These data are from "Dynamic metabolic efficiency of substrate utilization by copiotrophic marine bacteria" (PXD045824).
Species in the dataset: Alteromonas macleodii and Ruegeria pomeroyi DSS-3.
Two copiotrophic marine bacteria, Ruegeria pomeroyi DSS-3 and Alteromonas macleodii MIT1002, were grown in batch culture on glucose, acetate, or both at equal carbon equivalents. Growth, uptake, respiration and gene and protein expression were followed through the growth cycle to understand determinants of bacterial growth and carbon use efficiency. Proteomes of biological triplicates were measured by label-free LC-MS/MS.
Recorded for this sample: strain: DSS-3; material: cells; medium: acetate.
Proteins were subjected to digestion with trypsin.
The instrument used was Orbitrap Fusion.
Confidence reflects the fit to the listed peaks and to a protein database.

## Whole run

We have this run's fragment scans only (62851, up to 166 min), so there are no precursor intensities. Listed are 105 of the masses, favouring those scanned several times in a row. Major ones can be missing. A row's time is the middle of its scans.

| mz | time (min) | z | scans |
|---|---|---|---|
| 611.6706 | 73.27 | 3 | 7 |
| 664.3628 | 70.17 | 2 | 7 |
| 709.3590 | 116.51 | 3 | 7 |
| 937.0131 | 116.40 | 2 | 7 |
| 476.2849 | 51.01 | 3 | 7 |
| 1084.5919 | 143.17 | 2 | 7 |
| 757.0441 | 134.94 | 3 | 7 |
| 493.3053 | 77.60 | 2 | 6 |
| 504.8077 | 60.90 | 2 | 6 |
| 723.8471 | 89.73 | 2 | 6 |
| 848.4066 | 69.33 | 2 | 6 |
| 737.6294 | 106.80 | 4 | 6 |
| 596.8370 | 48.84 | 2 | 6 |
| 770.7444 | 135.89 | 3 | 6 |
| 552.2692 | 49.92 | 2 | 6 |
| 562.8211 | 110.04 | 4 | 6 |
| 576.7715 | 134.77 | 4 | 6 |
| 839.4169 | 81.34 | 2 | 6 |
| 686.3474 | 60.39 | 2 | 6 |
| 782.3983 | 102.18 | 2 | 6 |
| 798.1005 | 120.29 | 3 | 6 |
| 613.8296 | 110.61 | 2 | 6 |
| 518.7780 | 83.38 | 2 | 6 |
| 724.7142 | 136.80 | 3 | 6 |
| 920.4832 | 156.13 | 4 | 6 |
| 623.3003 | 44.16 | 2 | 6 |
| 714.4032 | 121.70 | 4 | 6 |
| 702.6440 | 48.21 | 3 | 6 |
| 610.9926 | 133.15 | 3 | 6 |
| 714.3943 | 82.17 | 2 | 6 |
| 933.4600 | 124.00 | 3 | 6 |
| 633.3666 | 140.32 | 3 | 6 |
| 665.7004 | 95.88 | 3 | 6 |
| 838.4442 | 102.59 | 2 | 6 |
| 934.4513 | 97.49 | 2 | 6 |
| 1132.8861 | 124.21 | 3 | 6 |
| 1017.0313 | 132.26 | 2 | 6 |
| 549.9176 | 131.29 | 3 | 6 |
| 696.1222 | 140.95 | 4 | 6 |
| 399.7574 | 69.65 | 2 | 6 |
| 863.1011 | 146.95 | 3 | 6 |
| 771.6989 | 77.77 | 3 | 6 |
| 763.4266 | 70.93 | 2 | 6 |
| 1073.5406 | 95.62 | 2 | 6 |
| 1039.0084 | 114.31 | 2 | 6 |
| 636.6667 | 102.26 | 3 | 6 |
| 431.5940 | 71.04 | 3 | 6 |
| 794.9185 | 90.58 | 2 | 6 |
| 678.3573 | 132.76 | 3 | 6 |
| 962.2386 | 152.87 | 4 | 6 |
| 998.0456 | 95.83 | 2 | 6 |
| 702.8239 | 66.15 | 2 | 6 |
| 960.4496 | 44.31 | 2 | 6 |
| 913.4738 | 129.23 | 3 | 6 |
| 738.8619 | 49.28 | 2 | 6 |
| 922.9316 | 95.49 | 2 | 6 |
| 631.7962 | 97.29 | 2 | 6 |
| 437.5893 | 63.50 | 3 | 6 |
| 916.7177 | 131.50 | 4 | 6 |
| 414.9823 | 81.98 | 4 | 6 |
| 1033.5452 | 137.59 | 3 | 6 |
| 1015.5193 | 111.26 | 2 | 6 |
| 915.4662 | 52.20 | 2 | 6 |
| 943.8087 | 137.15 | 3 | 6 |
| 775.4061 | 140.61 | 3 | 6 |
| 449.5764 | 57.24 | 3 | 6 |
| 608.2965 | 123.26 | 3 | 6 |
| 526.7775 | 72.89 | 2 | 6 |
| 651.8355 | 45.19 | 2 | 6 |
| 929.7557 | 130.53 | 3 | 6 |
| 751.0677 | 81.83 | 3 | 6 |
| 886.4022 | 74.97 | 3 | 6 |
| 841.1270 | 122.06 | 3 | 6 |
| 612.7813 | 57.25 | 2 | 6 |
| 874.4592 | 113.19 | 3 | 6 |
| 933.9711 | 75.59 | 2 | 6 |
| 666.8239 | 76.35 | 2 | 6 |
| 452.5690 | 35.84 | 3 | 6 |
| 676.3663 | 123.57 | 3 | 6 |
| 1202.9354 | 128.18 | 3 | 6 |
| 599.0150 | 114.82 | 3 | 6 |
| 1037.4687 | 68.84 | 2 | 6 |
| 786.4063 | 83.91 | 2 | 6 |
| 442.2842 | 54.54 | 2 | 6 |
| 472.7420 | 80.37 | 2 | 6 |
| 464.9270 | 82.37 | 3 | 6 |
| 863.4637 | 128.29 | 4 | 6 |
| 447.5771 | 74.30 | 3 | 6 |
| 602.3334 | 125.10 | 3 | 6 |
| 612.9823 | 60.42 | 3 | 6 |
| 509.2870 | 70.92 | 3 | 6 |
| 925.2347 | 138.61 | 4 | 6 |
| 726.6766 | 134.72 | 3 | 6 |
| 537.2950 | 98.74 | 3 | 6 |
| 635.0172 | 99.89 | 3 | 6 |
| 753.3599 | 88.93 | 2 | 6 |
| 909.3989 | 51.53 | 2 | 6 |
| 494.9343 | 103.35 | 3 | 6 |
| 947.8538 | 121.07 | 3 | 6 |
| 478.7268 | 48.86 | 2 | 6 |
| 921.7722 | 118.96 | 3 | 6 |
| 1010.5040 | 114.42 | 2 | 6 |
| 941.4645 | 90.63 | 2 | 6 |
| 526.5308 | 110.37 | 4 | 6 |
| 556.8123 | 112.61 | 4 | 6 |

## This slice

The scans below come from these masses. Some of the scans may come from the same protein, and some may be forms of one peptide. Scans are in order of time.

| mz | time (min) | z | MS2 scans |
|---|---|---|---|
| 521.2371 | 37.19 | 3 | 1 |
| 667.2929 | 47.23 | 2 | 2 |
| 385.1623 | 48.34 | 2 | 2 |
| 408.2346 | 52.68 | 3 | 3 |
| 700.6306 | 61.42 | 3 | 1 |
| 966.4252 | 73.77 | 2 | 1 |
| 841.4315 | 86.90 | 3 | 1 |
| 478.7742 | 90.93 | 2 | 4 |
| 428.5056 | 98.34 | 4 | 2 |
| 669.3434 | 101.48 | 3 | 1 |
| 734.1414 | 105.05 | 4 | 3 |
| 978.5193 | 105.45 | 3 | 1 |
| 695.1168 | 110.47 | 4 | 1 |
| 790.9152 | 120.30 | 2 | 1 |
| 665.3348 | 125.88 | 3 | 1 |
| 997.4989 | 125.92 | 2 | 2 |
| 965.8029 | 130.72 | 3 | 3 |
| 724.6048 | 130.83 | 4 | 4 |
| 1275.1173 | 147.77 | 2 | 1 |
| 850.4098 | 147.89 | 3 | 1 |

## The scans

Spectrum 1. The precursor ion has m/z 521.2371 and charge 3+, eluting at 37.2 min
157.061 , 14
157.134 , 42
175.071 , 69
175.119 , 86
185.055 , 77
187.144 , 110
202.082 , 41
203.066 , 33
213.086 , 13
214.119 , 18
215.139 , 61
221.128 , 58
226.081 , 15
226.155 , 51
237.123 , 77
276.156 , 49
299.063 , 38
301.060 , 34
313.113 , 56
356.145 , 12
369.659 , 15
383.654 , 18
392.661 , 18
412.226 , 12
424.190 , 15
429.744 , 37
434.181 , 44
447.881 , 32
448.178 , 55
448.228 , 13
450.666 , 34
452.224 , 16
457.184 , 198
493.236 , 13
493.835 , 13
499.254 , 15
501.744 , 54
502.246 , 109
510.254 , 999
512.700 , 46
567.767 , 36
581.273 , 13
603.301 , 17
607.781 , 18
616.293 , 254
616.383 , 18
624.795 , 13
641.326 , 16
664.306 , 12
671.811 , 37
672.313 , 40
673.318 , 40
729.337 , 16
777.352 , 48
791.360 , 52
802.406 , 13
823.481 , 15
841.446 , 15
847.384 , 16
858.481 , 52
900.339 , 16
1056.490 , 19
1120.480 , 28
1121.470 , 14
Top candidate: DSQPDPNARENYR
Match confidence: 0.99
From: 6-hydroxynicotinate reductase (SPO0829, Q5LV73)
Ions assigned: {"175.119": "y(1)", "452.224": "y(3)", "581.273": "y(4)", "510.254": "y(8)++", "567.767": "y(9)++", "616.293": "y(10)++", "203.066": "b(2)", "501.744": "y(8)-NH3++", "607.781": "y(10)-NH3++", "671.811": "y(11)-NH3++", "185.055": "b(2)-H2O", "313.113": "b(3)-H2O", "175.071": "a(2)", "213.086": "PD internal", "672.313": "y(11)-NH3++ isotope"}

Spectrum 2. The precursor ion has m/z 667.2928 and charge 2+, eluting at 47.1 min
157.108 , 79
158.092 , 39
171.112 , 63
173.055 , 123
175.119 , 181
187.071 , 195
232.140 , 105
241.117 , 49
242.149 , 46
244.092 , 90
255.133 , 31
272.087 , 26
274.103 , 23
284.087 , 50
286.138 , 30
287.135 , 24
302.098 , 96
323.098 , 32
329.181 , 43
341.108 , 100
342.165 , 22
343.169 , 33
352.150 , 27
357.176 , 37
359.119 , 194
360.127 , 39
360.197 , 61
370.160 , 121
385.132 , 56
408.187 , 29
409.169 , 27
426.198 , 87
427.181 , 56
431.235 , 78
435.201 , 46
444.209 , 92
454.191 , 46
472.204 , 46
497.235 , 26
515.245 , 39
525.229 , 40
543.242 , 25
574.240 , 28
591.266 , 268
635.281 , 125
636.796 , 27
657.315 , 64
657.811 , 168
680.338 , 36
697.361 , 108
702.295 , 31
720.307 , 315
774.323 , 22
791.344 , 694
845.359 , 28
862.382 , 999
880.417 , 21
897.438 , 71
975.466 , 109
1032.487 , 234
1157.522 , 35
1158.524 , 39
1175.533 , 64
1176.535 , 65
Top candidate: DGEGLAAEC(+57.02)AQGR
Match confidence: 0.99
From: Citrate lyase, beta subunit (citE, Q5LXD8)
Ions assigned: {"175.119": "y(1)", "232.140": "y(2)", "360.197": "y(3)", "431.235": "y(4)", "591.266": "y(5)", "720.307": "y(6)", "791.344": "y(7)", "862.382": "y(8)", "975.466": "y(9)", "1032.487": "y(10)", "173.055": "b(2)", "302.098": "b(3)", "359.119": "b(4)", "472.204": "b(5)", "543.242": "b(6)", "157.108": "y(1)-H2O", "158.092": "y(1)-NH3", "343.169": "y(3)-NH3", "574.240": "y(5)-NH3", "702.295": "y(6)-H2O", "774.323": "y(7)-NH3", "845.359": "y(8)-NH3", "284.087": "b(3)-H2O", "341.108": "b(4)-H2O", "454.191": "b(5)-H2O", "525.229": "b(6)-H2O", "274.103": "a(3)", "444.209": "a(5)", "515.245": "a(6)", "171.112": "GL internal", "187.071": "GE internal", "242.149": "GLA internal", "244.092": "GEG internal", "357.176": "GEGL internal"}
Probably mixed in: RPAGISDAEMER [z=2] - y(3) 435.201, y(5) 635.281, b(7) 697.361, b(9) 897.438, b(11) 1157.522, y(11) 1175.533

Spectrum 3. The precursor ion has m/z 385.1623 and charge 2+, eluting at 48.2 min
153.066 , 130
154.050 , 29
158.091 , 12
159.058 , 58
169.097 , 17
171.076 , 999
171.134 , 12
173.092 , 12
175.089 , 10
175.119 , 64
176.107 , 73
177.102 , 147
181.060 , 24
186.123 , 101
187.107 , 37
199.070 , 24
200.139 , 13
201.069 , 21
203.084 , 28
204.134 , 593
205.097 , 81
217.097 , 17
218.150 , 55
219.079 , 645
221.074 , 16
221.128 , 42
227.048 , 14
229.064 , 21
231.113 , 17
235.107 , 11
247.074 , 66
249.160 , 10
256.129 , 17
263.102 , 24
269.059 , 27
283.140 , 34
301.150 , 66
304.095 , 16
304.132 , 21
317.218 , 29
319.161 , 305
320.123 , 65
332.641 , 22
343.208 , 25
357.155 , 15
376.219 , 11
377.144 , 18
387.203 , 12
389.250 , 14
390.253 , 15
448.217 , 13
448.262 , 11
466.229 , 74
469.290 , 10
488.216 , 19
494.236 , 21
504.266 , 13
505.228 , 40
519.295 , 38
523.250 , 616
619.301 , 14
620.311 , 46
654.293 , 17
Top candidate: DMGFDGK
Match confidence: 0.99
From: Citrate lyase, beta subunit (citE, Q5LXD8)
Ions assigned: {"204.134": "y(2)", "319.161": "y(3)", "466.229": "y(4)", "523.250": "y(5)", "654.293": "y(6)", "247.074": "b(2)", "304.095": "b(3)", "186.123": "y(2)-H2O", "187.107": "y(2)-NH3", "301.150": "y(3)-H2O", "448.217": "y(4)-H2O", "229.064": "b(2)-H2O", "219.079": "a(2)", "177.102": "GF-CO internal", "205.097": "GF internal", "235.107": "FD-CO internal", "263.102": "FD internal", "320.123": "GFD internal", "377.144": "GFDG internal"}

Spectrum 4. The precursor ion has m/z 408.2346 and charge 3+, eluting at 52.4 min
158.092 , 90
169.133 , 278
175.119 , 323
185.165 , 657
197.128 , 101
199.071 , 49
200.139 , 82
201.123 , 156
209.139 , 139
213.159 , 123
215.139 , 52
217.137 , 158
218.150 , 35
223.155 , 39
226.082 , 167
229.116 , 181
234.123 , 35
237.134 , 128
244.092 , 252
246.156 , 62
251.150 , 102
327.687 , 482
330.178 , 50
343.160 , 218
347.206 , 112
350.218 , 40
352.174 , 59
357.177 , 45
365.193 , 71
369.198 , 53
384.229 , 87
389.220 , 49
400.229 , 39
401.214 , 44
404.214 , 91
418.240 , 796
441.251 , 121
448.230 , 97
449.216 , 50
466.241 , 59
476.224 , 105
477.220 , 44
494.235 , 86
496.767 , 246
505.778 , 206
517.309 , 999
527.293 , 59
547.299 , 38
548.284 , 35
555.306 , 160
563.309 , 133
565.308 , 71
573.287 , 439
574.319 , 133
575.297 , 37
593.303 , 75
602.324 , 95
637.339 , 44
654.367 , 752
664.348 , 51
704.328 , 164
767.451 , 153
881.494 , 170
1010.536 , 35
Top candidate: IVENLHVATAR
Match confidence: 0.99
From: Citrate lyase, beta subunit (citE, Q5LXD8)
Ions assigned: {"175.119": "y(1)", "246.156": "y(2)", "347.206": "y(3)", "418.240": "y(4)", "517.309": "y(5)", "654.367": "y(6)", "327.687": "y(6)++", "767.451": "y(7)", "384.229": "y(7)++", "881.494": "y(8)", "441.251": "y(8)++", "1010.536": "y(9)", "555.306": "y(10)++", "213.159": "b(2)", "158.092": "y(1)-NH3", "330.178": "y(3)-NH3", "400.229": "y(4)-H2O", "401.214": "y(4)-NH3", "637.339": "y(6)-NH3", "496.767": "y(9)-H2O++", "185.165": "a(2)", "201.123": "VE-CO internal", "209.139": "HV-CO internal", "223.155": "LH-CO internal", "226.082": "EN-H2O internal", "229.116": "VE internal", "237.134": "HV internal", "244.092": "EN internal", "251.150": "LH internal", "343.160": "VEN internal", "350.218": "LHV internal", "357.177": "ENL internal", "365.193": "NLH internal", "494.235": "ENLH internal"}

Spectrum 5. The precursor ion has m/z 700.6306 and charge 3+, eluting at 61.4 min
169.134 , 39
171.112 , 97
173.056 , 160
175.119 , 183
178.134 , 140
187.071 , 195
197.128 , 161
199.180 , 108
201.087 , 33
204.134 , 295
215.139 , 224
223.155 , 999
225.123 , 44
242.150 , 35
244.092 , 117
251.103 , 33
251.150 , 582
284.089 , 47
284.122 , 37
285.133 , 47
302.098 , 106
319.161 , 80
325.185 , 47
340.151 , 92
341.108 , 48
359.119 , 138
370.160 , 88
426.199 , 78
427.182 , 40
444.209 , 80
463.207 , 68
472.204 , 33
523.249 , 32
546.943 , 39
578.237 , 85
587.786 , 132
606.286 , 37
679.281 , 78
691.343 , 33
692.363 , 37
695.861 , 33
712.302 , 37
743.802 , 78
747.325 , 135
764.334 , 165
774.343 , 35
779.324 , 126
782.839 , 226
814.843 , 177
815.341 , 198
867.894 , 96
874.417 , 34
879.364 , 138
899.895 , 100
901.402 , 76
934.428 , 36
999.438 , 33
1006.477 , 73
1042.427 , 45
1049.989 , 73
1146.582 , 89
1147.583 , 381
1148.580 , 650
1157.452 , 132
Compared with scan 2, the neutral mass is about 766.30 Da heavier. Recurring here: scan 2's b(2), b(3), b(4) and b(5).
Top candidate: DGEGLAAEC(+57.02)AQGRDM(+15.99)GFDGK
Match confidence: 0.99
From: Citrate lyase, beta subunit (citE, Q5LXD8)
Ions assigned: {"204.134": "y(2)", "319.161": "y(3)", "523.249": "y(5)", "679.281": "y(12)++", "743.802": "y(13)++", "779.324": "y(14)++", "814.843": "y(15)++", "899.895": "y(17)++", "173.056": "b(2)", "302.098": "b(3)", "359.119": "b(4)", "472.204": "b(5)", "606.286": "y(6)-CH4SO", "747.325": "y(14)-CH4SO++", "782.839": "y(15)-CH4SO++", "867.894": "y(17)-CH4SO++", "284.089": "b(3)-H2O", "341.108": "b(4)-H2O", "444.209": "a(5)", "815.341": "y(15)++ isotope"}

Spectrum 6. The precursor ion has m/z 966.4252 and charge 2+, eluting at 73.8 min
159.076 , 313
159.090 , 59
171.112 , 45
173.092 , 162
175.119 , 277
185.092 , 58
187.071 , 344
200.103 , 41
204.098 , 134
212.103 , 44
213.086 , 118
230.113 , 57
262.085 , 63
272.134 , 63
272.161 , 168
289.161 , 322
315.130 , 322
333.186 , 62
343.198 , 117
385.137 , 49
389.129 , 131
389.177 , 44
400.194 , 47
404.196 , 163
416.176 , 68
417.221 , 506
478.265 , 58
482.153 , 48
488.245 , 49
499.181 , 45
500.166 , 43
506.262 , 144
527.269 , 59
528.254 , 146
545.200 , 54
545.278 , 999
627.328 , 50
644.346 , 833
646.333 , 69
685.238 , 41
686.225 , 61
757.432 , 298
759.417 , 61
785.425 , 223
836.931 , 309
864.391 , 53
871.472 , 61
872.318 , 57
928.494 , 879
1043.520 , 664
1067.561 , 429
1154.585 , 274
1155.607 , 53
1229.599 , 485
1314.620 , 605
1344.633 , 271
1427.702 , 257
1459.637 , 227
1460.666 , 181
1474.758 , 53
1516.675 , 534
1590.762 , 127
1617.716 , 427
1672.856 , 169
Top candidate: DAQTGDDWDGNIVQQNR
Match confidence: 0.99
From: 6-hydroxynicotinate reductase (SPO0829, Q5LV73)
Ions assigned: {"175.119": "y(1)", "289.161": "y(2)", "417.221": "y(3)", "545.278": "y(4)", "644.346": "y(5)", "757.432": "y(6)", "871.472": "y(7)", "928.494": "y(8)", "1043.520": "y(9)", "1229.599": "y(10)", "1344.633": "y(11)", "1516.675": "y(13)", "1617.716": "y(14)", "187.071": "b(2)", "315.130": "b(3)", "416.176": "b(4)", "272.134": "y(2)-NH3", "400.194": "y(3)-NH3", "527.269": "y(4)-H2O", "528.254": "y(4)-NH3", "864.391": "y(15)-H2O++", "685.238": "b(7)-H2O", "686.225": "b(7)-NH3", "159.076": "a(2)", "200.103": "AQ internal", "212.103": "QT-H2O internal", "230.113": "QT internal", "389.129": "TGDD internal", "159.090": "immonium W"}
Probably mixed in: TAVAYIC(+57.02)SPANPQGAVASR [z=2] - b(2) 173.092, b(3) 272.161, y(3) 333.186, b(4) 343.198, b(5) 506.262, y(8) 785.425, y(11) 1067.561, y(12) 1154.585, y(13) 1314.620, y(14) 1427.702, y(15) 1590.762

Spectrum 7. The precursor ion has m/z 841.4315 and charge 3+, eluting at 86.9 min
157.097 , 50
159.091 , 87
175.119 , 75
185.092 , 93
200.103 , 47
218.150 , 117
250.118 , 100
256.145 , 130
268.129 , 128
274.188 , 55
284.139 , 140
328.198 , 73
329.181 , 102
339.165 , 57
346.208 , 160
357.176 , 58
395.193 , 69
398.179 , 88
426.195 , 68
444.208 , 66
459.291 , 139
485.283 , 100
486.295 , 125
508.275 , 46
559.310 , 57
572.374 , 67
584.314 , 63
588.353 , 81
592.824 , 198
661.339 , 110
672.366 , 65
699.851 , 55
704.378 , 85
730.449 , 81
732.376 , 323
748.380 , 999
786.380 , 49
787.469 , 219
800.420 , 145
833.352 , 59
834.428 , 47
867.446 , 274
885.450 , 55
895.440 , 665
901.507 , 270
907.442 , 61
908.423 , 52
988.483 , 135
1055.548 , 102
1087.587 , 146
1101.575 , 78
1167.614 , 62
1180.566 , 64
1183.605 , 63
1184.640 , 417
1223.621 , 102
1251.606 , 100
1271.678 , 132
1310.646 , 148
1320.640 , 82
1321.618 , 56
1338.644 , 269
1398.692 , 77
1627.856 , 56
Top candidate: FRGTAQAYPSTASPWNGGTIIQAK
Match confidence: 0.99
From: ABC-three component systems C-terminal domain-containing protein (SPO1234, Q5LU24)
Ions assigned: {"218.150": "y(2)", "346.208": "y(3)", "459.291": "y(4)", "572.374": "y(5)", "730.449": "y(7)", "787.469": "y(8)", "901.507": "y(9)", "1087.587": "y(10)", "1184.640": "y(11)", "592.824": "y(11)++", "1271.678": "y(12)", "1627.856": "y(16)", "661.339": "b(6)", "732.376": "b(7)", "895.440": "b(8)", "1180.566": "b(11)", "1251.606": "b(12)", "1338.644": "b(13)", "328.198": "y(3)-H2O", "329.181": "y(3)-NH3", "1167.614": "y(11)-NH3", "584.314": "y(11)-NH3++", "1320.640": "b(13)-H2O", "1321.618": "b(13)-NH3", "704.378": "a(7)", "867.446": "a(8)", "1223.621": "a(12)", "1310.646": "a(13)", "157.097": "PS-CO internal", "185.092": "PS internal", "200.103": "AQ internal", "256.145": "PW-CO internal", "284.139": "PW internal", "357.176": "PSTA internal", "398.179": "PWN internal", "444.208": "PSTAS internal", "159.091": "immonium W"}

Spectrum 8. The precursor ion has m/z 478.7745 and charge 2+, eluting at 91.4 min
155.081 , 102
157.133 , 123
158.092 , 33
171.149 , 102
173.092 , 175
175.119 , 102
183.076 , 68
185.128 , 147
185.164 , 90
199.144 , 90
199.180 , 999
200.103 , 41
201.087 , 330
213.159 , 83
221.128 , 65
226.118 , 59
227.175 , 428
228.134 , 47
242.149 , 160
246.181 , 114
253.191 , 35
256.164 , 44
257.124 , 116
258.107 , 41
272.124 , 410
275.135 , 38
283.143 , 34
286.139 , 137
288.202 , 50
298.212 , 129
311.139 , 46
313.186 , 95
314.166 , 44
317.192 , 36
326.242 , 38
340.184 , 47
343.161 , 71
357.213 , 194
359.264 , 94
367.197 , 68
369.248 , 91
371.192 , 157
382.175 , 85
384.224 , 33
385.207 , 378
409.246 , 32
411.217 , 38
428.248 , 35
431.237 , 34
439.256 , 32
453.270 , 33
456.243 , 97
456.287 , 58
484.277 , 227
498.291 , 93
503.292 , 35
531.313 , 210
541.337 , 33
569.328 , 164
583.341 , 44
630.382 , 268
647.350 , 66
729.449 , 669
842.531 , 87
Top candidate: AEAILALQAG
Match confidence: 0.99
From: Citrate lyase, beta subunit (citE, Q5LXD8)
Ions assigned: {"275.135": "y(3)", "201.087": "b(2)", "272.124": "b(3)", "385.207": "b(4)", "498.291": "b(5)", "569.328": "b(6)", "257.124": "y(3)-H2O", "258.107": "y(3)-NH3", "371.192": "y(4)-NH3", "183.076": "b(2)-H2O", "367.197": "b(4)-H2O", "173.092": "a(2)", "357.213": "a(4)", "541.337": "a(6)", "298.212": "AIL internal", "313.186": "ALQ internal", "369.248": "AILA internal", "384.224": "ALQA internal"}
Probably mixed in: IIVVGDLVK [z=2] - b(2) 227.175, y(2) 246.181, b(3) 326.242, y(3) 359.264, y(5) 531.313, y(6) 630.382, y(7) 729.449, y(8) 842.531

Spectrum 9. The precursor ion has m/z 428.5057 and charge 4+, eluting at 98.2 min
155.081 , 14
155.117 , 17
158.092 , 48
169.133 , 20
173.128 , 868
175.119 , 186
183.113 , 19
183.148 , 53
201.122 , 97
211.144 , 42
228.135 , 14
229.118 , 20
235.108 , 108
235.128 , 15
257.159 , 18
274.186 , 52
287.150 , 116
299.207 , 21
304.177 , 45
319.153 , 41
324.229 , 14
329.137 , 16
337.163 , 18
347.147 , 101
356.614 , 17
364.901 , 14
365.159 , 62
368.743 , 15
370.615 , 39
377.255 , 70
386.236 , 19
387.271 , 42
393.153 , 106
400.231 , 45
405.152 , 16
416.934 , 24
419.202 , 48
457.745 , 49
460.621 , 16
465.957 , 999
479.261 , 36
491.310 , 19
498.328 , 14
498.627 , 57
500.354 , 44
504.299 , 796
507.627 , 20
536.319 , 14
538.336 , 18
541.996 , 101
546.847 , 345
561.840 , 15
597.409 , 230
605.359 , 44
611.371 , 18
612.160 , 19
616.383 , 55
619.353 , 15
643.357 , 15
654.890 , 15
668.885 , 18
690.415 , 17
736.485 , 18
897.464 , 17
Top candidate: SLDFRPLERPLIVR
Match confidence: 0.99
From: ABC-three component systems C-terminal domain-containing protein (SPO1234, Q5LU24)
Ions assigned: {"175.119": "y(1)", "274.186": "y(2)", "387.271": "y(3)", "500.354": "y(4)", "597.409": "y(5)", "299.207": "y(5)++", "377.255": "y(6)++", "546.847": "y(9)++", "364.901": "y(9)+++", "416.934": "y(10)+++", "465.957": "y(11)+++", "504.299": "y(12)+++", "541.996": "y(13)+++", "201.122": "b(2)", "158.092": "y(1)-NH3", "257.159": "y(2)-NH3", "736.485": "y(6)-NH3", "368.743": "y(6)-NH3++", "538.336": "y(9)-NH3++", "616.383": "y(10)-NH3++", "183.113": "b(2)-H2O", "173.128": "a(2)", "183.148": "PL-CO internal", "211.144": "PL internal", "229.118": "LD internal", "304.177": "FR internal", "324.229": "PLI internal", "419.202": "DFR internal"}

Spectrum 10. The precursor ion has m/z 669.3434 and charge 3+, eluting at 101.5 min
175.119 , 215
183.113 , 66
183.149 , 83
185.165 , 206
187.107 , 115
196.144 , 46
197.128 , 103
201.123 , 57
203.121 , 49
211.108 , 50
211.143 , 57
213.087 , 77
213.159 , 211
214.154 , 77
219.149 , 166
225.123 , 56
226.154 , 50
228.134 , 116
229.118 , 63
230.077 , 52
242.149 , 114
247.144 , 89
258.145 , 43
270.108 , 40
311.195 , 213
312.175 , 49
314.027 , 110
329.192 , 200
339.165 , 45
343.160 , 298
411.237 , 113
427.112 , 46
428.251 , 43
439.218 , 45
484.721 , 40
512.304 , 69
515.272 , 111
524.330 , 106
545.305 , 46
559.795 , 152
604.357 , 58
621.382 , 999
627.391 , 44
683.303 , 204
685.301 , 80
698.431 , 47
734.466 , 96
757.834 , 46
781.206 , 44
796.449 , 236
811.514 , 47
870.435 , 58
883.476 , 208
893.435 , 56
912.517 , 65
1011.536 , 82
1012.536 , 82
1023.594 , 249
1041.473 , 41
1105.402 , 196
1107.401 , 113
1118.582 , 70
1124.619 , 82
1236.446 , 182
Top candidate: QIDVFLGDPKNDQFLEK
Match confidence: 0.60
Not ruled out: none of these [0.40]
From: ABC-three component systems C-terminal domain-containing protein (SPO1234, Q5LU24), if the peptide is right
Ions assigned: {"893.435": "y(7)", "1118.582": "y(9)", "559.795": "y(9)++", "242.149": "b(2)", "258.145": "y(2)-H2O", "225.123": "b(2)-NH3", "339.165": "b(3)-H2O", "439.218": "b(4)-NH3", "870.435": "b(8)-H2O", "214.154": "a(2)"}
Probably mixed in: FVAGPDGQLVPDIAGKLPGR [z=3] - y(1) 175.119, b(2) 247.144, y(3) 329.192, y(6) 627.391, y(7) 698.431, y(8) 811.514, y(10) 1023.594

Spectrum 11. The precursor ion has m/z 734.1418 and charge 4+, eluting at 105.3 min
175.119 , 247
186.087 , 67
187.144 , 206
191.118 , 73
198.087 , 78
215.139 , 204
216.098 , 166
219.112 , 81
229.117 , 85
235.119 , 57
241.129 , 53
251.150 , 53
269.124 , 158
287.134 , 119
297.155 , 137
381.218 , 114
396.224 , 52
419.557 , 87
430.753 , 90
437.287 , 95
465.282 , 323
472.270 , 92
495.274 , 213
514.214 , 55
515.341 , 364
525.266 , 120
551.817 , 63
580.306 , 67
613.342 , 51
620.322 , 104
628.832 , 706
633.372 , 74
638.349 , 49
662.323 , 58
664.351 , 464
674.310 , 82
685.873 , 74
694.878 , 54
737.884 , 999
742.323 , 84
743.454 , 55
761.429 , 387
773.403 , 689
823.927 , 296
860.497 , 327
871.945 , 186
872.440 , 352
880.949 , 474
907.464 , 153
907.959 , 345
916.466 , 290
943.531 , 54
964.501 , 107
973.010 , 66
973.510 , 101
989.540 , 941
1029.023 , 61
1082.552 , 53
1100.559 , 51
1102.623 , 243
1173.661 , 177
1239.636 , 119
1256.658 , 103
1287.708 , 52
Top candidate: TLIHPAQVEIANTAFAPSEAEIDLARR
Match confidence: 0.99
From: Citrate lyase, beta subunit (citE, Q5LXD8)
Ions assigned: {"175.119": "y(1)", "515.341": "y(4)", "743.454": "y(6)", "943.531": "y(8)", "472.270": "y(8)++", "580.306": "y(10)++", "1256.658": "y(11)", "628.832": "y(11)++", "419.557": "y(11)+++", "664.351": "y(12)++", "737.884": "y(13)++", "773.403": "y(14)++", "823.927": "y(15)++", "880.949": "y(16)++", "916.466": "y(17)++", "973.010": "y(18)++", "215.139": "b(2)", "465.282": "b(4)", "633.372": "b(6)", "761.429": "b(7)", "381.218": "b(7)++", "860.497": "b(8)", "430.753": "b(8)++", "989.540": "b(9)", "495.274": "b(9)++", "1102.623": "b(10)", "551.817": "b(10)++", "1173.661": "b(11)", "1287.708": "b(12)", "694.878": "b(13)++", "613.342": "y(5)-NH3", "1239.636": "y(11)-NH3", "620.322": "y(11)-NH3++", "871.945": "y(16)-H2O++", "872.440": "y(16)-NH3++", "907.464": "y(17)-H2O++", "907.959": "y(17)-NH3++", "964.501": "y(18)-NH3++", "1029.023": "y(19)-NH3++", "685.873": "b(13)-H2O++", "187.144": "a(2)", "437.287": "a(4)", "186.087": "AN internal", "191.118": "AF-CO internal", "198.087": "NT-H2O internal", "216.098": "NT internal", "219.112": "AF internal", "229.117": "VE internal", "235.119": "HP internal", "251.150": "IH internal", "269.124": "ANT-H2O internal", "287.134": "ANT internal", "297.155": "PAQ internal", "396.224": "PAQV internal", "514.214": "PSEAE internal", "525.266": "PAQVE internal", "638.349": "PAQVEI internal", "973.510": "y(18)++ isotope"}

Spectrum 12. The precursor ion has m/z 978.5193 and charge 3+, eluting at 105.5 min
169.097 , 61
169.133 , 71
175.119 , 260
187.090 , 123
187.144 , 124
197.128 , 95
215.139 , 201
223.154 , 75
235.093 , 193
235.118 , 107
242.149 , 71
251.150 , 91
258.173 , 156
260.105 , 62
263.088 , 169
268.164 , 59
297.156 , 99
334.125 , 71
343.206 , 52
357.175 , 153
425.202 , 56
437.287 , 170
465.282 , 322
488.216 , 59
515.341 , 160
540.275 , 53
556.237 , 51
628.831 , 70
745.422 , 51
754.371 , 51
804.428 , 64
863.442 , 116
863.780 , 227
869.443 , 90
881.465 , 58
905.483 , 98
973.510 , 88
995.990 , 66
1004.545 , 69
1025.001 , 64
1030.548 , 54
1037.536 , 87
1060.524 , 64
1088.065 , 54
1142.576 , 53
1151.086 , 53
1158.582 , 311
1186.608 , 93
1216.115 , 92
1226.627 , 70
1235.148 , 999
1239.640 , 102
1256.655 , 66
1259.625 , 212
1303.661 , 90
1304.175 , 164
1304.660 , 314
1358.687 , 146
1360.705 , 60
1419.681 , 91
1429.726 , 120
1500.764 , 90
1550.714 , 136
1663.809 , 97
The same neutral mass as scan 11, at another charge and at about the same time. Shared peaks include scan 11's b(2), b(4), y(1), y(4), y(11) and y(11)++.
Top candidate: TLIHPAQVEIANTAFAPSEAEIDLARR
Match confidence: 0.90
From: Citrate lyase, beta subunit (citE, Q5LXD8)
Ions assigned: {"175.119": "y(1)", "515.341": "y(4)", "258.173": "y(4)++", "1256.655": "y(11)", "628.831": "y(11)++", "1037.536": "y(19)++", "1151.086": "y(21)++", "1186.608": "y(22)++", "1235.148": "y(23)++", "1303.661": "y(24)++", "869.443": "y(24)+++", "215.139": "b(2)", "465.282": "b(4)", "1142.576": "y(10)-NH3", "1239.640": "y(11)-NH3", "1226.627": "y(23)-NH3++", "197.128": "b(2)-H2O", "187.144": "a(2)", "437.287": "a(4)", "297.156": "PAQ internal", "357.175": "QVE internal"}

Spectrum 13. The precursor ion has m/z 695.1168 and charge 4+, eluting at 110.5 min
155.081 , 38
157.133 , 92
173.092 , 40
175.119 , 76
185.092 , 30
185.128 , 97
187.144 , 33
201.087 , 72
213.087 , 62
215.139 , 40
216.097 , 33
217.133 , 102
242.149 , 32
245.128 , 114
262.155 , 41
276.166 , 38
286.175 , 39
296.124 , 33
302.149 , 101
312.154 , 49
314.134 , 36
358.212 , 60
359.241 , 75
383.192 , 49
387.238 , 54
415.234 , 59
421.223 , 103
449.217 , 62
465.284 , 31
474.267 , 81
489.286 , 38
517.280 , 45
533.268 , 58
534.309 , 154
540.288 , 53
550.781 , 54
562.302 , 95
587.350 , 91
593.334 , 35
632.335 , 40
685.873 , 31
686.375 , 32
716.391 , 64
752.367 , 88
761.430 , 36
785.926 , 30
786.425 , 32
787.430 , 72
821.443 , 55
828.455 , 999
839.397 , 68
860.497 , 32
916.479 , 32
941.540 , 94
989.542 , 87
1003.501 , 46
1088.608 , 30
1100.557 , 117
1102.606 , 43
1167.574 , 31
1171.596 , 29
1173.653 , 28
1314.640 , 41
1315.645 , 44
Compared with scan 12, the neutral mass is about 156.10 Da lighter. Shared peaks include that scan's b(2), b(4) and y(1). Shifted by that mass, divided by the ion's charge: that scan's y(4) to 359.241 (y(3) here), y(11) to 1100.557 (y(10) here), y(11)++ to 550.781 (y(10)++ here).
Top candidate: TLIHPAQVEIANTAFAPSEAEIDLAR
Match confidence: 0.99
From: Citrate lyase, beta subunit (citE, Q5LXD8)
Ions assigned: {"175.119": "y(1)", "359.241": "y(3)", "474.267": "y(4)", "587.350": "y(5)", "716.391": "y(6)", "787.430": "y(7)", "916.479": "y(8)", "1003.501": "y(9)", "1100.557": "y(10)", "550.781": "y(10)++", "1171.596": "y(11)", "215.139": "b(2)", "465.284": "b(4)", "761.430": "b(7)", "860.497": "b(8)", "989.542": "b(9)", "1173.653": "b(11)", "685.873": "b(13)-H2O++", "187.144": "a(2)", "296.124": "PSE-H2O internal", "314.134": "PSE internal", "686.375": "b(13)-H2O++ isotope"}
Probably mixed in: FGPFLPVVGAETR [z=2] - y(2) 276.166, b(3) 302.149, b(4) 449.217, y(5) 533.268, b(5) 562.302, y(6) 632.335, y(8) 828.455, y(9) 941.540, y(10) 1088.608

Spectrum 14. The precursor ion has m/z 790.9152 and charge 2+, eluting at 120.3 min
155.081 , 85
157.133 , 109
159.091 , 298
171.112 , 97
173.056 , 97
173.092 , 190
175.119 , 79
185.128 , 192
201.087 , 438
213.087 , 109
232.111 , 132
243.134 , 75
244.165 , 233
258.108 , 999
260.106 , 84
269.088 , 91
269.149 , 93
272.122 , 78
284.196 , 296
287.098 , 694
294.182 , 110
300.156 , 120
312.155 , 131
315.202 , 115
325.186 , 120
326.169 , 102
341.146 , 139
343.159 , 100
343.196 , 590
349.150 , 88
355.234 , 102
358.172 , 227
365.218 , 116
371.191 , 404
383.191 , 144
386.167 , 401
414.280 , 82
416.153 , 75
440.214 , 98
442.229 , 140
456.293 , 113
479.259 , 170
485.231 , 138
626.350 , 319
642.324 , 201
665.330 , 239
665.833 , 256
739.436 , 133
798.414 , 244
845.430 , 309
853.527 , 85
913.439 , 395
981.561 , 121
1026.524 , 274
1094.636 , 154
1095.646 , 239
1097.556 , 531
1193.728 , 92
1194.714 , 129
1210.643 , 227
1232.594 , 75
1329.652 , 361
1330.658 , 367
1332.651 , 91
Top candidate: AEGLIAIDGVYNAFK
Match confidence: 0.99
From: Citrate lyase, beta subunit (citE, Q5LXD8)
Ions assigned: {"294.182": "y(2)", "365.218": "y(3)", "479.259": "y(4)", "642.324": "y(5)", "798.414": "y(7)", "913.439": "y(8)", "1026.524": "y(9)", "1097.556": "y(10)", "1210.643": "y(11)", "201.087": "b(2)", "258.108": "b(3)", "371.191": "b(4)", "173.092": "a(2)", "343.196": "a(4)", "272.122": "DGV internal", "284.196": "GLI internal", "300.156": "EGL internal", "349.150": "YNA internal", "355.234": "GLIA internal"}
Probably mixed in: DGNVVIELLPDVAPK [z=2] - b(2) 173.056, y(2) 244.165, b(3) 287.098, y(3) 315.202, b(4) 386.167, b(5) 485.231, y(6) 626.350, y(7) 739.436, y(9) 981.561, y(10) 1094.636

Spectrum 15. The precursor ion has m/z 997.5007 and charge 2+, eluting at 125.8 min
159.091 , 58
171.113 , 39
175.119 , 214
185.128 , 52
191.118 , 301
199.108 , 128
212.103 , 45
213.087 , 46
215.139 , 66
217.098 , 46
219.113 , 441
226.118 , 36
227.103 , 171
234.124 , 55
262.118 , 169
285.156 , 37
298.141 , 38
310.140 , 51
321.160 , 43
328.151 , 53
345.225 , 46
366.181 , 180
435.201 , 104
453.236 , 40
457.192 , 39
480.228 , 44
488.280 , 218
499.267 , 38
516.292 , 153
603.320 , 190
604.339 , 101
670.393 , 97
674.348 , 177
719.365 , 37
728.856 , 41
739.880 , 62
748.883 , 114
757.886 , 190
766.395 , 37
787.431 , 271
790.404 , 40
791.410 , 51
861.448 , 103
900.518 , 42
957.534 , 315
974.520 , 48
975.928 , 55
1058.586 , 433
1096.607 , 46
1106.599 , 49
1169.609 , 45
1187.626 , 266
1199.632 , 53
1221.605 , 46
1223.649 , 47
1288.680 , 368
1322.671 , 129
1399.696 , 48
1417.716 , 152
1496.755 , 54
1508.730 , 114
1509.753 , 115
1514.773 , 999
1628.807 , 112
Top candidate: AFFNPETETGILADELAR
Match confidence: 0.99
From: ABC-three component systems C-terminal domain-containing protein (SPO1234, Q5LU24)
Ions assigned: {"175.119": "y(1)", "488.280": "y(4)", "674.348": "y(6)", "787.431": "y(7)", "900.518": "y(8)", "957.534": "y(9)", "1058.586": "y(10)", "1187.626": "y(11)", "1288.680": "y(12)", "1417.716": "y(13)", "1514.773": "y(14)", "757.886": "y(14)++", "1628.807": "y(15)", "219.113": "b(2)", "366.181": "b(3)", "480.228": "b(4)", "1169.609": "y(11)-H2O", "1399.696": "y(13)-H2O", "1496.755": "y(14)-H2O", "748.883": "y(14)-H2O++", "191.118": "a(2)", "171.113": "GI internal", "185.128": "LA internal", "199.108": "PE-CO internal", "212.103": "NP internal", "227.103": "PE internal", "234.124": "FN-CO internal", "262.118": "FN internal", "310.140": "PET-H2O internal", "328.151": "PET internal", "457.192": "PETE internal"}

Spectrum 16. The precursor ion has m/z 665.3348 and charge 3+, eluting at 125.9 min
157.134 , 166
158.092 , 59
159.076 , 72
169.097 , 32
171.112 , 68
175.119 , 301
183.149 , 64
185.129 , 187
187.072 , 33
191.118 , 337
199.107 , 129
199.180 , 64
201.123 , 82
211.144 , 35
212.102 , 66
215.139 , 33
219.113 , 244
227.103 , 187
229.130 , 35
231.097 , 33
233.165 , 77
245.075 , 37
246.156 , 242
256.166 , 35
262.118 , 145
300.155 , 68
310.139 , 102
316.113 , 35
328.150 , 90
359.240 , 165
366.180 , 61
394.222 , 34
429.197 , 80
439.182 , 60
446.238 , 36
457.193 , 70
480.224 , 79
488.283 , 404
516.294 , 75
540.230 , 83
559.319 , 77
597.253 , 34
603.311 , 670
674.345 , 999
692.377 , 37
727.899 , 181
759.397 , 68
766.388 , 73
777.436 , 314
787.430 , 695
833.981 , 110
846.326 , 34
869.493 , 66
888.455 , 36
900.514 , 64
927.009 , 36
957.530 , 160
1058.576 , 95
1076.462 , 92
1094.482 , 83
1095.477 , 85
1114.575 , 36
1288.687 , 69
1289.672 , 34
The same neutral mass as scan 15, in a different charge state and at about the same time. Recurring here: that scan's y(1), y(4), y(6), y(7), y(8), y(9), y(10) and y(12).
Top candidate: AFFNPETETGILADELAR
Match confidence: 0.99
From: ABC-three component systems C-terminal domain-containing protein (SPO1234, Q5LU24)
Ions assigned: {"175.119": "y(1)", "246.156": "y(2)", "359.240": "y(3)", "488.283": "y(4)", "603.311": "y(5)", "674.345": "y(6)", "787.430": "y(7)", "394.222": "y(7)++", "900.514": "y(8)", "957.530": "y(9)", "1058.576": "y(10)", "1288.687": "y(12)", "888.455": "y(16)++", "219.113": "b(2)", "366.180": "b(3)", "480.224": "b(4)", "1094.482": "b(10)", "158.092": "y(1)-NH3", "229.130": "y(2)-NH3", "1076.462": "b(10)-H2O", "191.118": "a(2)", "159.076": "TG internal", "171.112": "GI internal", "187.072": "AD internal", "199.107": "PE-CO internal", "212.102": "NP internal", "227.103": "PE internal", "231.097": "ET internal", "245.075": "DE internal", "262.118": "FN internal", "300.155": "LAD internal", "310.139": "PET-H2O internal", "316.113": "ADE internal", "328.150": "PET internal", "429.197": "LADE internal", "457.193": "PETE internal", "1095.477": "b(10) isotope"}
Probably mixed in: IAAVNPELNAIVALRPTDELLAEAR [z=4] - b(2) 185.129, b(3) 256.166, y(4) 446.238, y(5) 559.319, y(10) 1114.575

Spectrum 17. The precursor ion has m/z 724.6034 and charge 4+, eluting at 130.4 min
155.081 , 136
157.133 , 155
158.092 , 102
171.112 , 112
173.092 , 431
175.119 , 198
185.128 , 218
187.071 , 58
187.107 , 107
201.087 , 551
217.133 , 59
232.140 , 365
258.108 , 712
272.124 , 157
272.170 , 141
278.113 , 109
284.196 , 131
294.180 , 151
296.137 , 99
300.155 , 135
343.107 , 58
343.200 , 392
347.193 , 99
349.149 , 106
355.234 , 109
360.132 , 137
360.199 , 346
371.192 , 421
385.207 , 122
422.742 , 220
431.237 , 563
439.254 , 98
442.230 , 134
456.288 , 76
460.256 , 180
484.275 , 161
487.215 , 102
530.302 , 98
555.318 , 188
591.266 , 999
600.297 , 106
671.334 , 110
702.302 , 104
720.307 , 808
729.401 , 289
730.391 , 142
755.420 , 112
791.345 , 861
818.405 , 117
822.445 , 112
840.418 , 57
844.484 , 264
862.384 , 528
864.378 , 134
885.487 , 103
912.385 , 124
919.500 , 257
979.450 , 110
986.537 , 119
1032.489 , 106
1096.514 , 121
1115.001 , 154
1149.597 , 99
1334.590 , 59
Relative to scan 14, the neutral mass is about 1314.57 Da heavier. Shared peaks include that scan's b(2), b(3) and b(4).
Top candidate: AEGLIAIDGVYNAFKDGEGLAAEC(+57.02)AQGR
Match confidence: 0.99
From: Citrate lyase, beta subunit (citE, Q5LXD8)
Ions assigned: {"175.119": "y(1)", "232.140": "y(2)", "360.199": "y(3)", "431.237": "y(4)", "591.266": "y(5)", "296.137": "y(5)++", "720.307": "y(6)", "791.345": "y(7)", "862.384": "y(8)", "1032.489": "y(10)", "201.087": "b(2)", "258.108": "b(3)", "371.192": "b(4)", "484.275": "b(5)", "555.318": "b(6)", "158.092": "y(1)-NH3", "702.302": "y(6)-H2O", "173.092": "a(2)", "343.200": "a(4)", "157.133": "IA-CO internal", "171.112": "GL internal", "185.128": "IA internal", "187.071": "EG internal", "272.124": "DGV internal", "278.113": "YN internal", "284.196": "GLI internal", "300.155": "EGL internal", "349.149": "YNA internal", "355.234": "GLIA internal", "360.132": "C(+57.02)AQ internal", "385.207": "IDGV internal"}

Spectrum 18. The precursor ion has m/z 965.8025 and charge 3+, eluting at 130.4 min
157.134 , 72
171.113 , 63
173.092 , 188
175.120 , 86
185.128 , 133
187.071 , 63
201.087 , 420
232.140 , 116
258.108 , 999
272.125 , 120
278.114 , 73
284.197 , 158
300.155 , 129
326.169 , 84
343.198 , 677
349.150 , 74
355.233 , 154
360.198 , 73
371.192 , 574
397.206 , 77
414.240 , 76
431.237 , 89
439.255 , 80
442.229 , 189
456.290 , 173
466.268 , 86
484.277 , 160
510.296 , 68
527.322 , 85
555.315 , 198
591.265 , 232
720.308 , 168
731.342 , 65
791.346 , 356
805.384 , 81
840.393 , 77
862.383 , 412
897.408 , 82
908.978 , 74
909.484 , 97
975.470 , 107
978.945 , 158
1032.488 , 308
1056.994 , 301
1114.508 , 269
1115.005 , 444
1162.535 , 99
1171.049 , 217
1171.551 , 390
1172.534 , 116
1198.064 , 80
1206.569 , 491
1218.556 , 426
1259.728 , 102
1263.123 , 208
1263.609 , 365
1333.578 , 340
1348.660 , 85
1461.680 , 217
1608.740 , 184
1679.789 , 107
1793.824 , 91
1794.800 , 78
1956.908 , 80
Same neutral mass as scan 17, at another charge and at about the same time. Shared peaks include scan 17's y(2), y(3), y(4), y(5), y(6), y(7), y(8) and y(10).
Top candidate: AEGLIAIDGVYNAFKDGEGLAAEC(+57.02)AQGR
Match confidence: 0.99
From: Citrate lyase, beta subunit (citE, Q5LXD8)
Ions assigned: {"175.120": "y(1)", "232.140": "y(2)", "360.198": "y(3)", "431.237": "y(4)", "591.265": "y(5)", "720.308": "y(6)", "791.346": "y(7)", "862.383": "y(8)", "975.470": "y(9)", "1032.488": "y(10)", "1218.556": "y(12)", "1333.578": "y(13)", "1461.680": "y(14)", "731.342": "y(14)++", "1608.740": "y(15)", "1679.789": "y(16)", "840.393": "y(16)++", "1793.824": "y(17)", "897.408": "y(17)++", "1956.908": "y(18)", "978.945": "y(18)++", "1056.994": "y(20)++", "1114.508": "y(21)++", "1171.049": "y(22)++", "1206.569": "y(23)++", "1263.123": "y(24)++", "201.087": "b(2)", "258.108": "b(3)", "371.192": "b(4)", "484.277": "b(5)", "555.315": "b(6)", "1162.535": "y(22)-NH3++", "1198.064": "y(23)-NH3++", "466.268": "b(5)-H2O", "173.092": "a(2)", "343.198": "a(4)", "527.322": "a(6)", "157.134": "IA-CO internal", "171.113": "GL internal", "185.128": "IA internal", "187.071": "EG internal", "272.125": "DGV internal", "278.114": "YN internal", "284.197": "GLI internal", "300.155": "EGL internal", "349.150": "YNA internal", "355.233": "GLIA internal", "1115.005": "y(21)++ isotope", "1171.551": "y(22)++ isotope"}

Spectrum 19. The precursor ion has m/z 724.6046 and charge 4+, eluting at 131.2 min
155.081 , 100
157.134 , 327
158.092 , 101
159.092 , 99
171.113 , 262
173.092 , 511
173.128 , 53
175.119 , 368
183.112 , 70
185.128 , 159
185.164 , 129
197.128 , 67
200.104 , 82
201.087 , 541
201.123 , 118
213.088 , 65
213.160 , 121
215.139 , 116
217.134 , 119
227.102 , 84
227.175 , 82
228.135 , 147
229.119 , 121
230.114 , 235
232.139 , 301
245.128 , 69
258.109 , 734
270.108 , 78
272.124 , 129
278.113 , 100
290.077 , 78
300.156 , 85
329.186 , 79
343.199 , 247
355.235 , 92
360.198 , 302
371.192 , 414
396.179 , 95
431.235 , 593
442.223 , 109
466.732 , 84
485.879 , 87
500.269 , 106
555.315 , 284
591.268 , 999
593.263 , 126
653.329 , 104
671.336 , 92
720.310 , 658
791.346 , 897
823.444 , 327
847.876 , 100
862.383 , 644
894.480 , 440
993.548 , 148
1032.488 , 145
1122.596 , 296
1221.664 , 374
Same neutral mass as scan 18, at another charge. The peaks in common include that scan's y(2), y(3), y(4), y(5), y(6), y(7), y(8) and y(10).
Top candidate: AEGLIAIDGVYNAFKDGEGLAAEC(+57.02)AQGR
Match confidence: 0.90
From: Citrate lyase, beta subunit (citE, Q5LXD8)
Ions assigned: {"175.119": "y(1)", "232.139": "y(2)", "360.198": "y(3)", "431.235": "y(4)", "591.268": "y(5)", "720.310": "y(6)", "791.346": "y(7)", "396.179": "y(7)++", "862.383": "y(8)", "1032.488": "y(10)", "201.087": "b(2)", "258.109": "b(3)", "371.192": "b(4)", "555.315": "b(6)", "158.092": "y(1)-NH3", "173.092": "a(2)", "230.114": "a(3)", "343.199": "a(4)", "157.134": "IA-CO internal", "171.113": "GL internal", "185.128": "IA internal", "200.104": "AQ internal", "201.123": "ID-CO internal", "227.175": "LI internal", "229.119": "ID internal", "272.124": "DGV internal", "278.113": "YN internal", "300.156": "EGL internal", "355.235": "GLIA internal"}

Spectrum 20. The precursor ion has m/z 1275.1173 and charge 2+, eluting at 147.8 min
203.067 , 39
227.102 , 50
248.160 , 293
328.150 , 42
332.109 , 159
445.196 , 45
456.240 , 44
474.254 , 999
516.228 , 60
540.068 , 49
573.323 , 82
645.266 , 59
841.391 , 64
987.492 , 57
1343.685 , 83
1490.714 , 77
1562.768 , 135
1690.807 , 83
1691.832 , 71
Top candidate: SDELAETIEAFGDALGDLEVPETK
Match confidence: 0.90
From: ABC-three component systems C-terminal domain-containing protein (SPO1234, Q5LU24)
Ions assigned: {"248.160": "y(2)", "474.254": "y(4)", "573.323": "y(5)", "987.492": "y(9)", "1343.685": "y(13)", "1490.714": "y(14)", "1690.807": "y(16)", "203.067": "b(2)", "332.109": "b(3)", "445.196": "b(4)", "516.228": "b(5)", "645.266": "b(6)", "456.240": "y(4)-H2O", "841.391": "b(8)-H2O", "227.102": "PE internal", "328.150": "PET internal"}

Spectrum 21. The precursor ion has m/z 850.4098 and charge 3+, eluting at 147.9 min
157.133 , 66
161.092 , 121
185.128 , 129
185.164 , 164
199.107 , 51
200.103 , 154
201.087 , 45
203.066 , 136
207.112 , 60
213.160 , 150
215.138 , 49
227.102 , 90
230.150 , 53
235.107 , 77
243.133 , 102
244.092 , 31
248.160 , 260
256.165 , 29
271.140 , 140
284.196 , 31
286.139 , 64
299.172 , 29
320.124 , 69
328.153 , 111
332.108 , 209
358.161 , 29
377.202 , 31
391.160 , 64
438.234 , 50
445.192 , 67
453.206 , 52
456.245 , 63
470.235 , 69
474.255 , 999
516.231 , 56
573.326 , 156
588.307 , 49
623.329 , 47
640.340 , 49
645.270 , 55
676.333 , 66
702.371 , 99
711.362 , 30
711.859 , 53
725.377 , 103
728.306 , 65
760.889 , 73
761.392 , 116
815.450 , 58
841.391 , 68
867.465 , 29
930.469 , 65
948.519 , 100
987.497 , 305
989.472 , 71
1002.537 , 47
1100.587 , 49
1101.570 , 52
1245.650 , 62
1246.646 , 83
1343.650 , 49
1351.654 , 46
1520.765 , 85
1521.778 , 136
The same neutral mass as scan 20, in a different charge state and at about the same time. Shared peaks include scan 20's b(3), b(4), b(5), b(6), y(2), y(4), y(5) and y(9).
Top candidate: SDELAETIEAFGDALGDLEVPETK
Match confidence: 0.99
From: ABC-three component systems C-terminal domain-containing protein (SPO1234, Q5LU24)
Ions assigned: {"248.160": "y(2)", "377.202": "y(3)", "474.255": "y(4)", "573.326": "y(5)", "702.371": "y(6)", "815.450": "y(7)", "930.469": "y(8)", "987.497": "y(9)", "1100.587": "y(10)", "203.066": "b(2)", "332.108": "b(3)", "445.192": "b(4)", "516.231": "b(5)", "645.270": "b(6)", "230.150": "y(2)-H2O", "456.245": "y(4)-H2O", "728.306": "b(7)-H2O", "841.391": "b(8)-H2O", "157.133": "LA-CO internal", "185.128": "LA internal", "199.107": "PE-CO internal", "201.087": "AE internal", "215.138": "TI internal", "227.102": "PE internal", "243.133": "EL internal", "244.092": "GDA internal", "286.139": "LGD internal", "320.124": "FGD internal", "328.153": "PET internal", "358.161": "DEL internal", "391.160": "AFGD internal"}

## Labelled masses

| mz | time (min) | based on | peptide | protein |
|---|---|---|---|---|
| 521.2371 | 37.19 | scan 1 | DSQPDPNARENYR | 6-hydroxynicotinate reductase (Q5LV73) |
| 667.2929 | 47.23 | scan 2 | DGEGLAAEC(+57.02)AQGR | citE |
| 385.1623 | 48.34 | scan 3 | DMGFDGK | citE |
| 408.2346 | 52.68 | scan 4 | IVENLHVATAR | citE |
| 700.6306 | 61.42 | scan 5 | DGEGLAAEC(+57.02)AQGRDM(+15.99)GFDGK | citE |
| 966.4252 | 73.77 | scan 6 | DAQTGDDWDGNIVQQNR | 6-hydroxynicotinate reductase (Q5LV73) |
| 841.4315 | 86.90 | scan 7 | FRGTAQAYPSTASPWNGGTIIQAK | ABC-three component systems C-terminal domain-containing protein (Q5LU24) |
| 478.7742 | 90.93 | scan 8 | AEAILALQAG | citE |
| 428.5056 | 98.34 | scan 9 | SLDFRPLERPLIVR | ABC-three component systems C-terminal domain-containing protein (Q5LU24) |
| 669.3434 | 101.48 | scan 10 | QIDVFLGDPKNDQFLEK (uncertain) | ABC-three component systems C-terminal domain-containing protein (Q5LU24), if the peptide is right |
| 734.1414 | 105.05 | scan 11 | TLIHPAQVEIANTAFAPSEAEIDLARR | citE |
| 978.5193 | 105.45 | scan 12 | TLIHPAQVEIANTAFAPSEAEIDLARR | citE |
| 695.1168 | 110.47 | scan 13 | TLIHPAQVEIANTAFAPSEAEIDLAR | citE |
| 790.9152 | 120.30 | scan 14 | AEGLIAIDGVYNAFK | citE |
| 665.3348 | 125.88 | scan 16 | AFFNPETETGILADELAR | ABC-three component systems C-terminal domain-containing protein (Q5LU24) |
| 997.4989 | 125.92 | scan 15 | AFFNPETETGILADELAR | ABC-three component systems C-terminal domain-containing protein (Q5LU24) |
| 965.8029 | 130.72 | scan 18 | AEGLIAIDGVYNAFKDGEGLAAEC(+57.02)AQGR | citE |
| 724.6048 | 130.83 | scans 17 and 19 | AEGLIAIDGVYNAFKDGEGLAAEC(+57.02)AQGR | citE |
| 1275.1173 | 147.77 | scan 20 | SDELAETIEAFGDALGDLEVPETK | ABC-three component systems C-terminal domain-containing protein (Q5LU24) |
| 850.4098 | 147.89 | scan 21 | SDELAETIEAFGDALGDLEVPETK | ABC-three component systems C-terminal domain-containing protein (Q5LU24) |

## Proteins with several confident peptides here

- Scans 1 and 6: 2 peptides of 6-hydroxynicotinate reductase (SPO0829, Q5LV73). These scans cover residues 61-77 and 478-490 of its 497 residues.
- Scans 2, 3, 4, 5, 8, 11, 12, 13, 14, 17, 18 and 19: 9 peptides of Citrate lyase, beta subunit (citE, Q5LXD8). These scans cover residues 177-238, 260-270 and 276-285 of its 285 residues.
- Scans 7, 9, 15, 16, 20 and 21: 4 peptides of ABC-three component systems C-terminal domain-containing protein (SPO1234, Q5LU24). These scans cover residues 43-66, 79-96 and 161-198 of its 316 residues. Scan 10 may belong here too.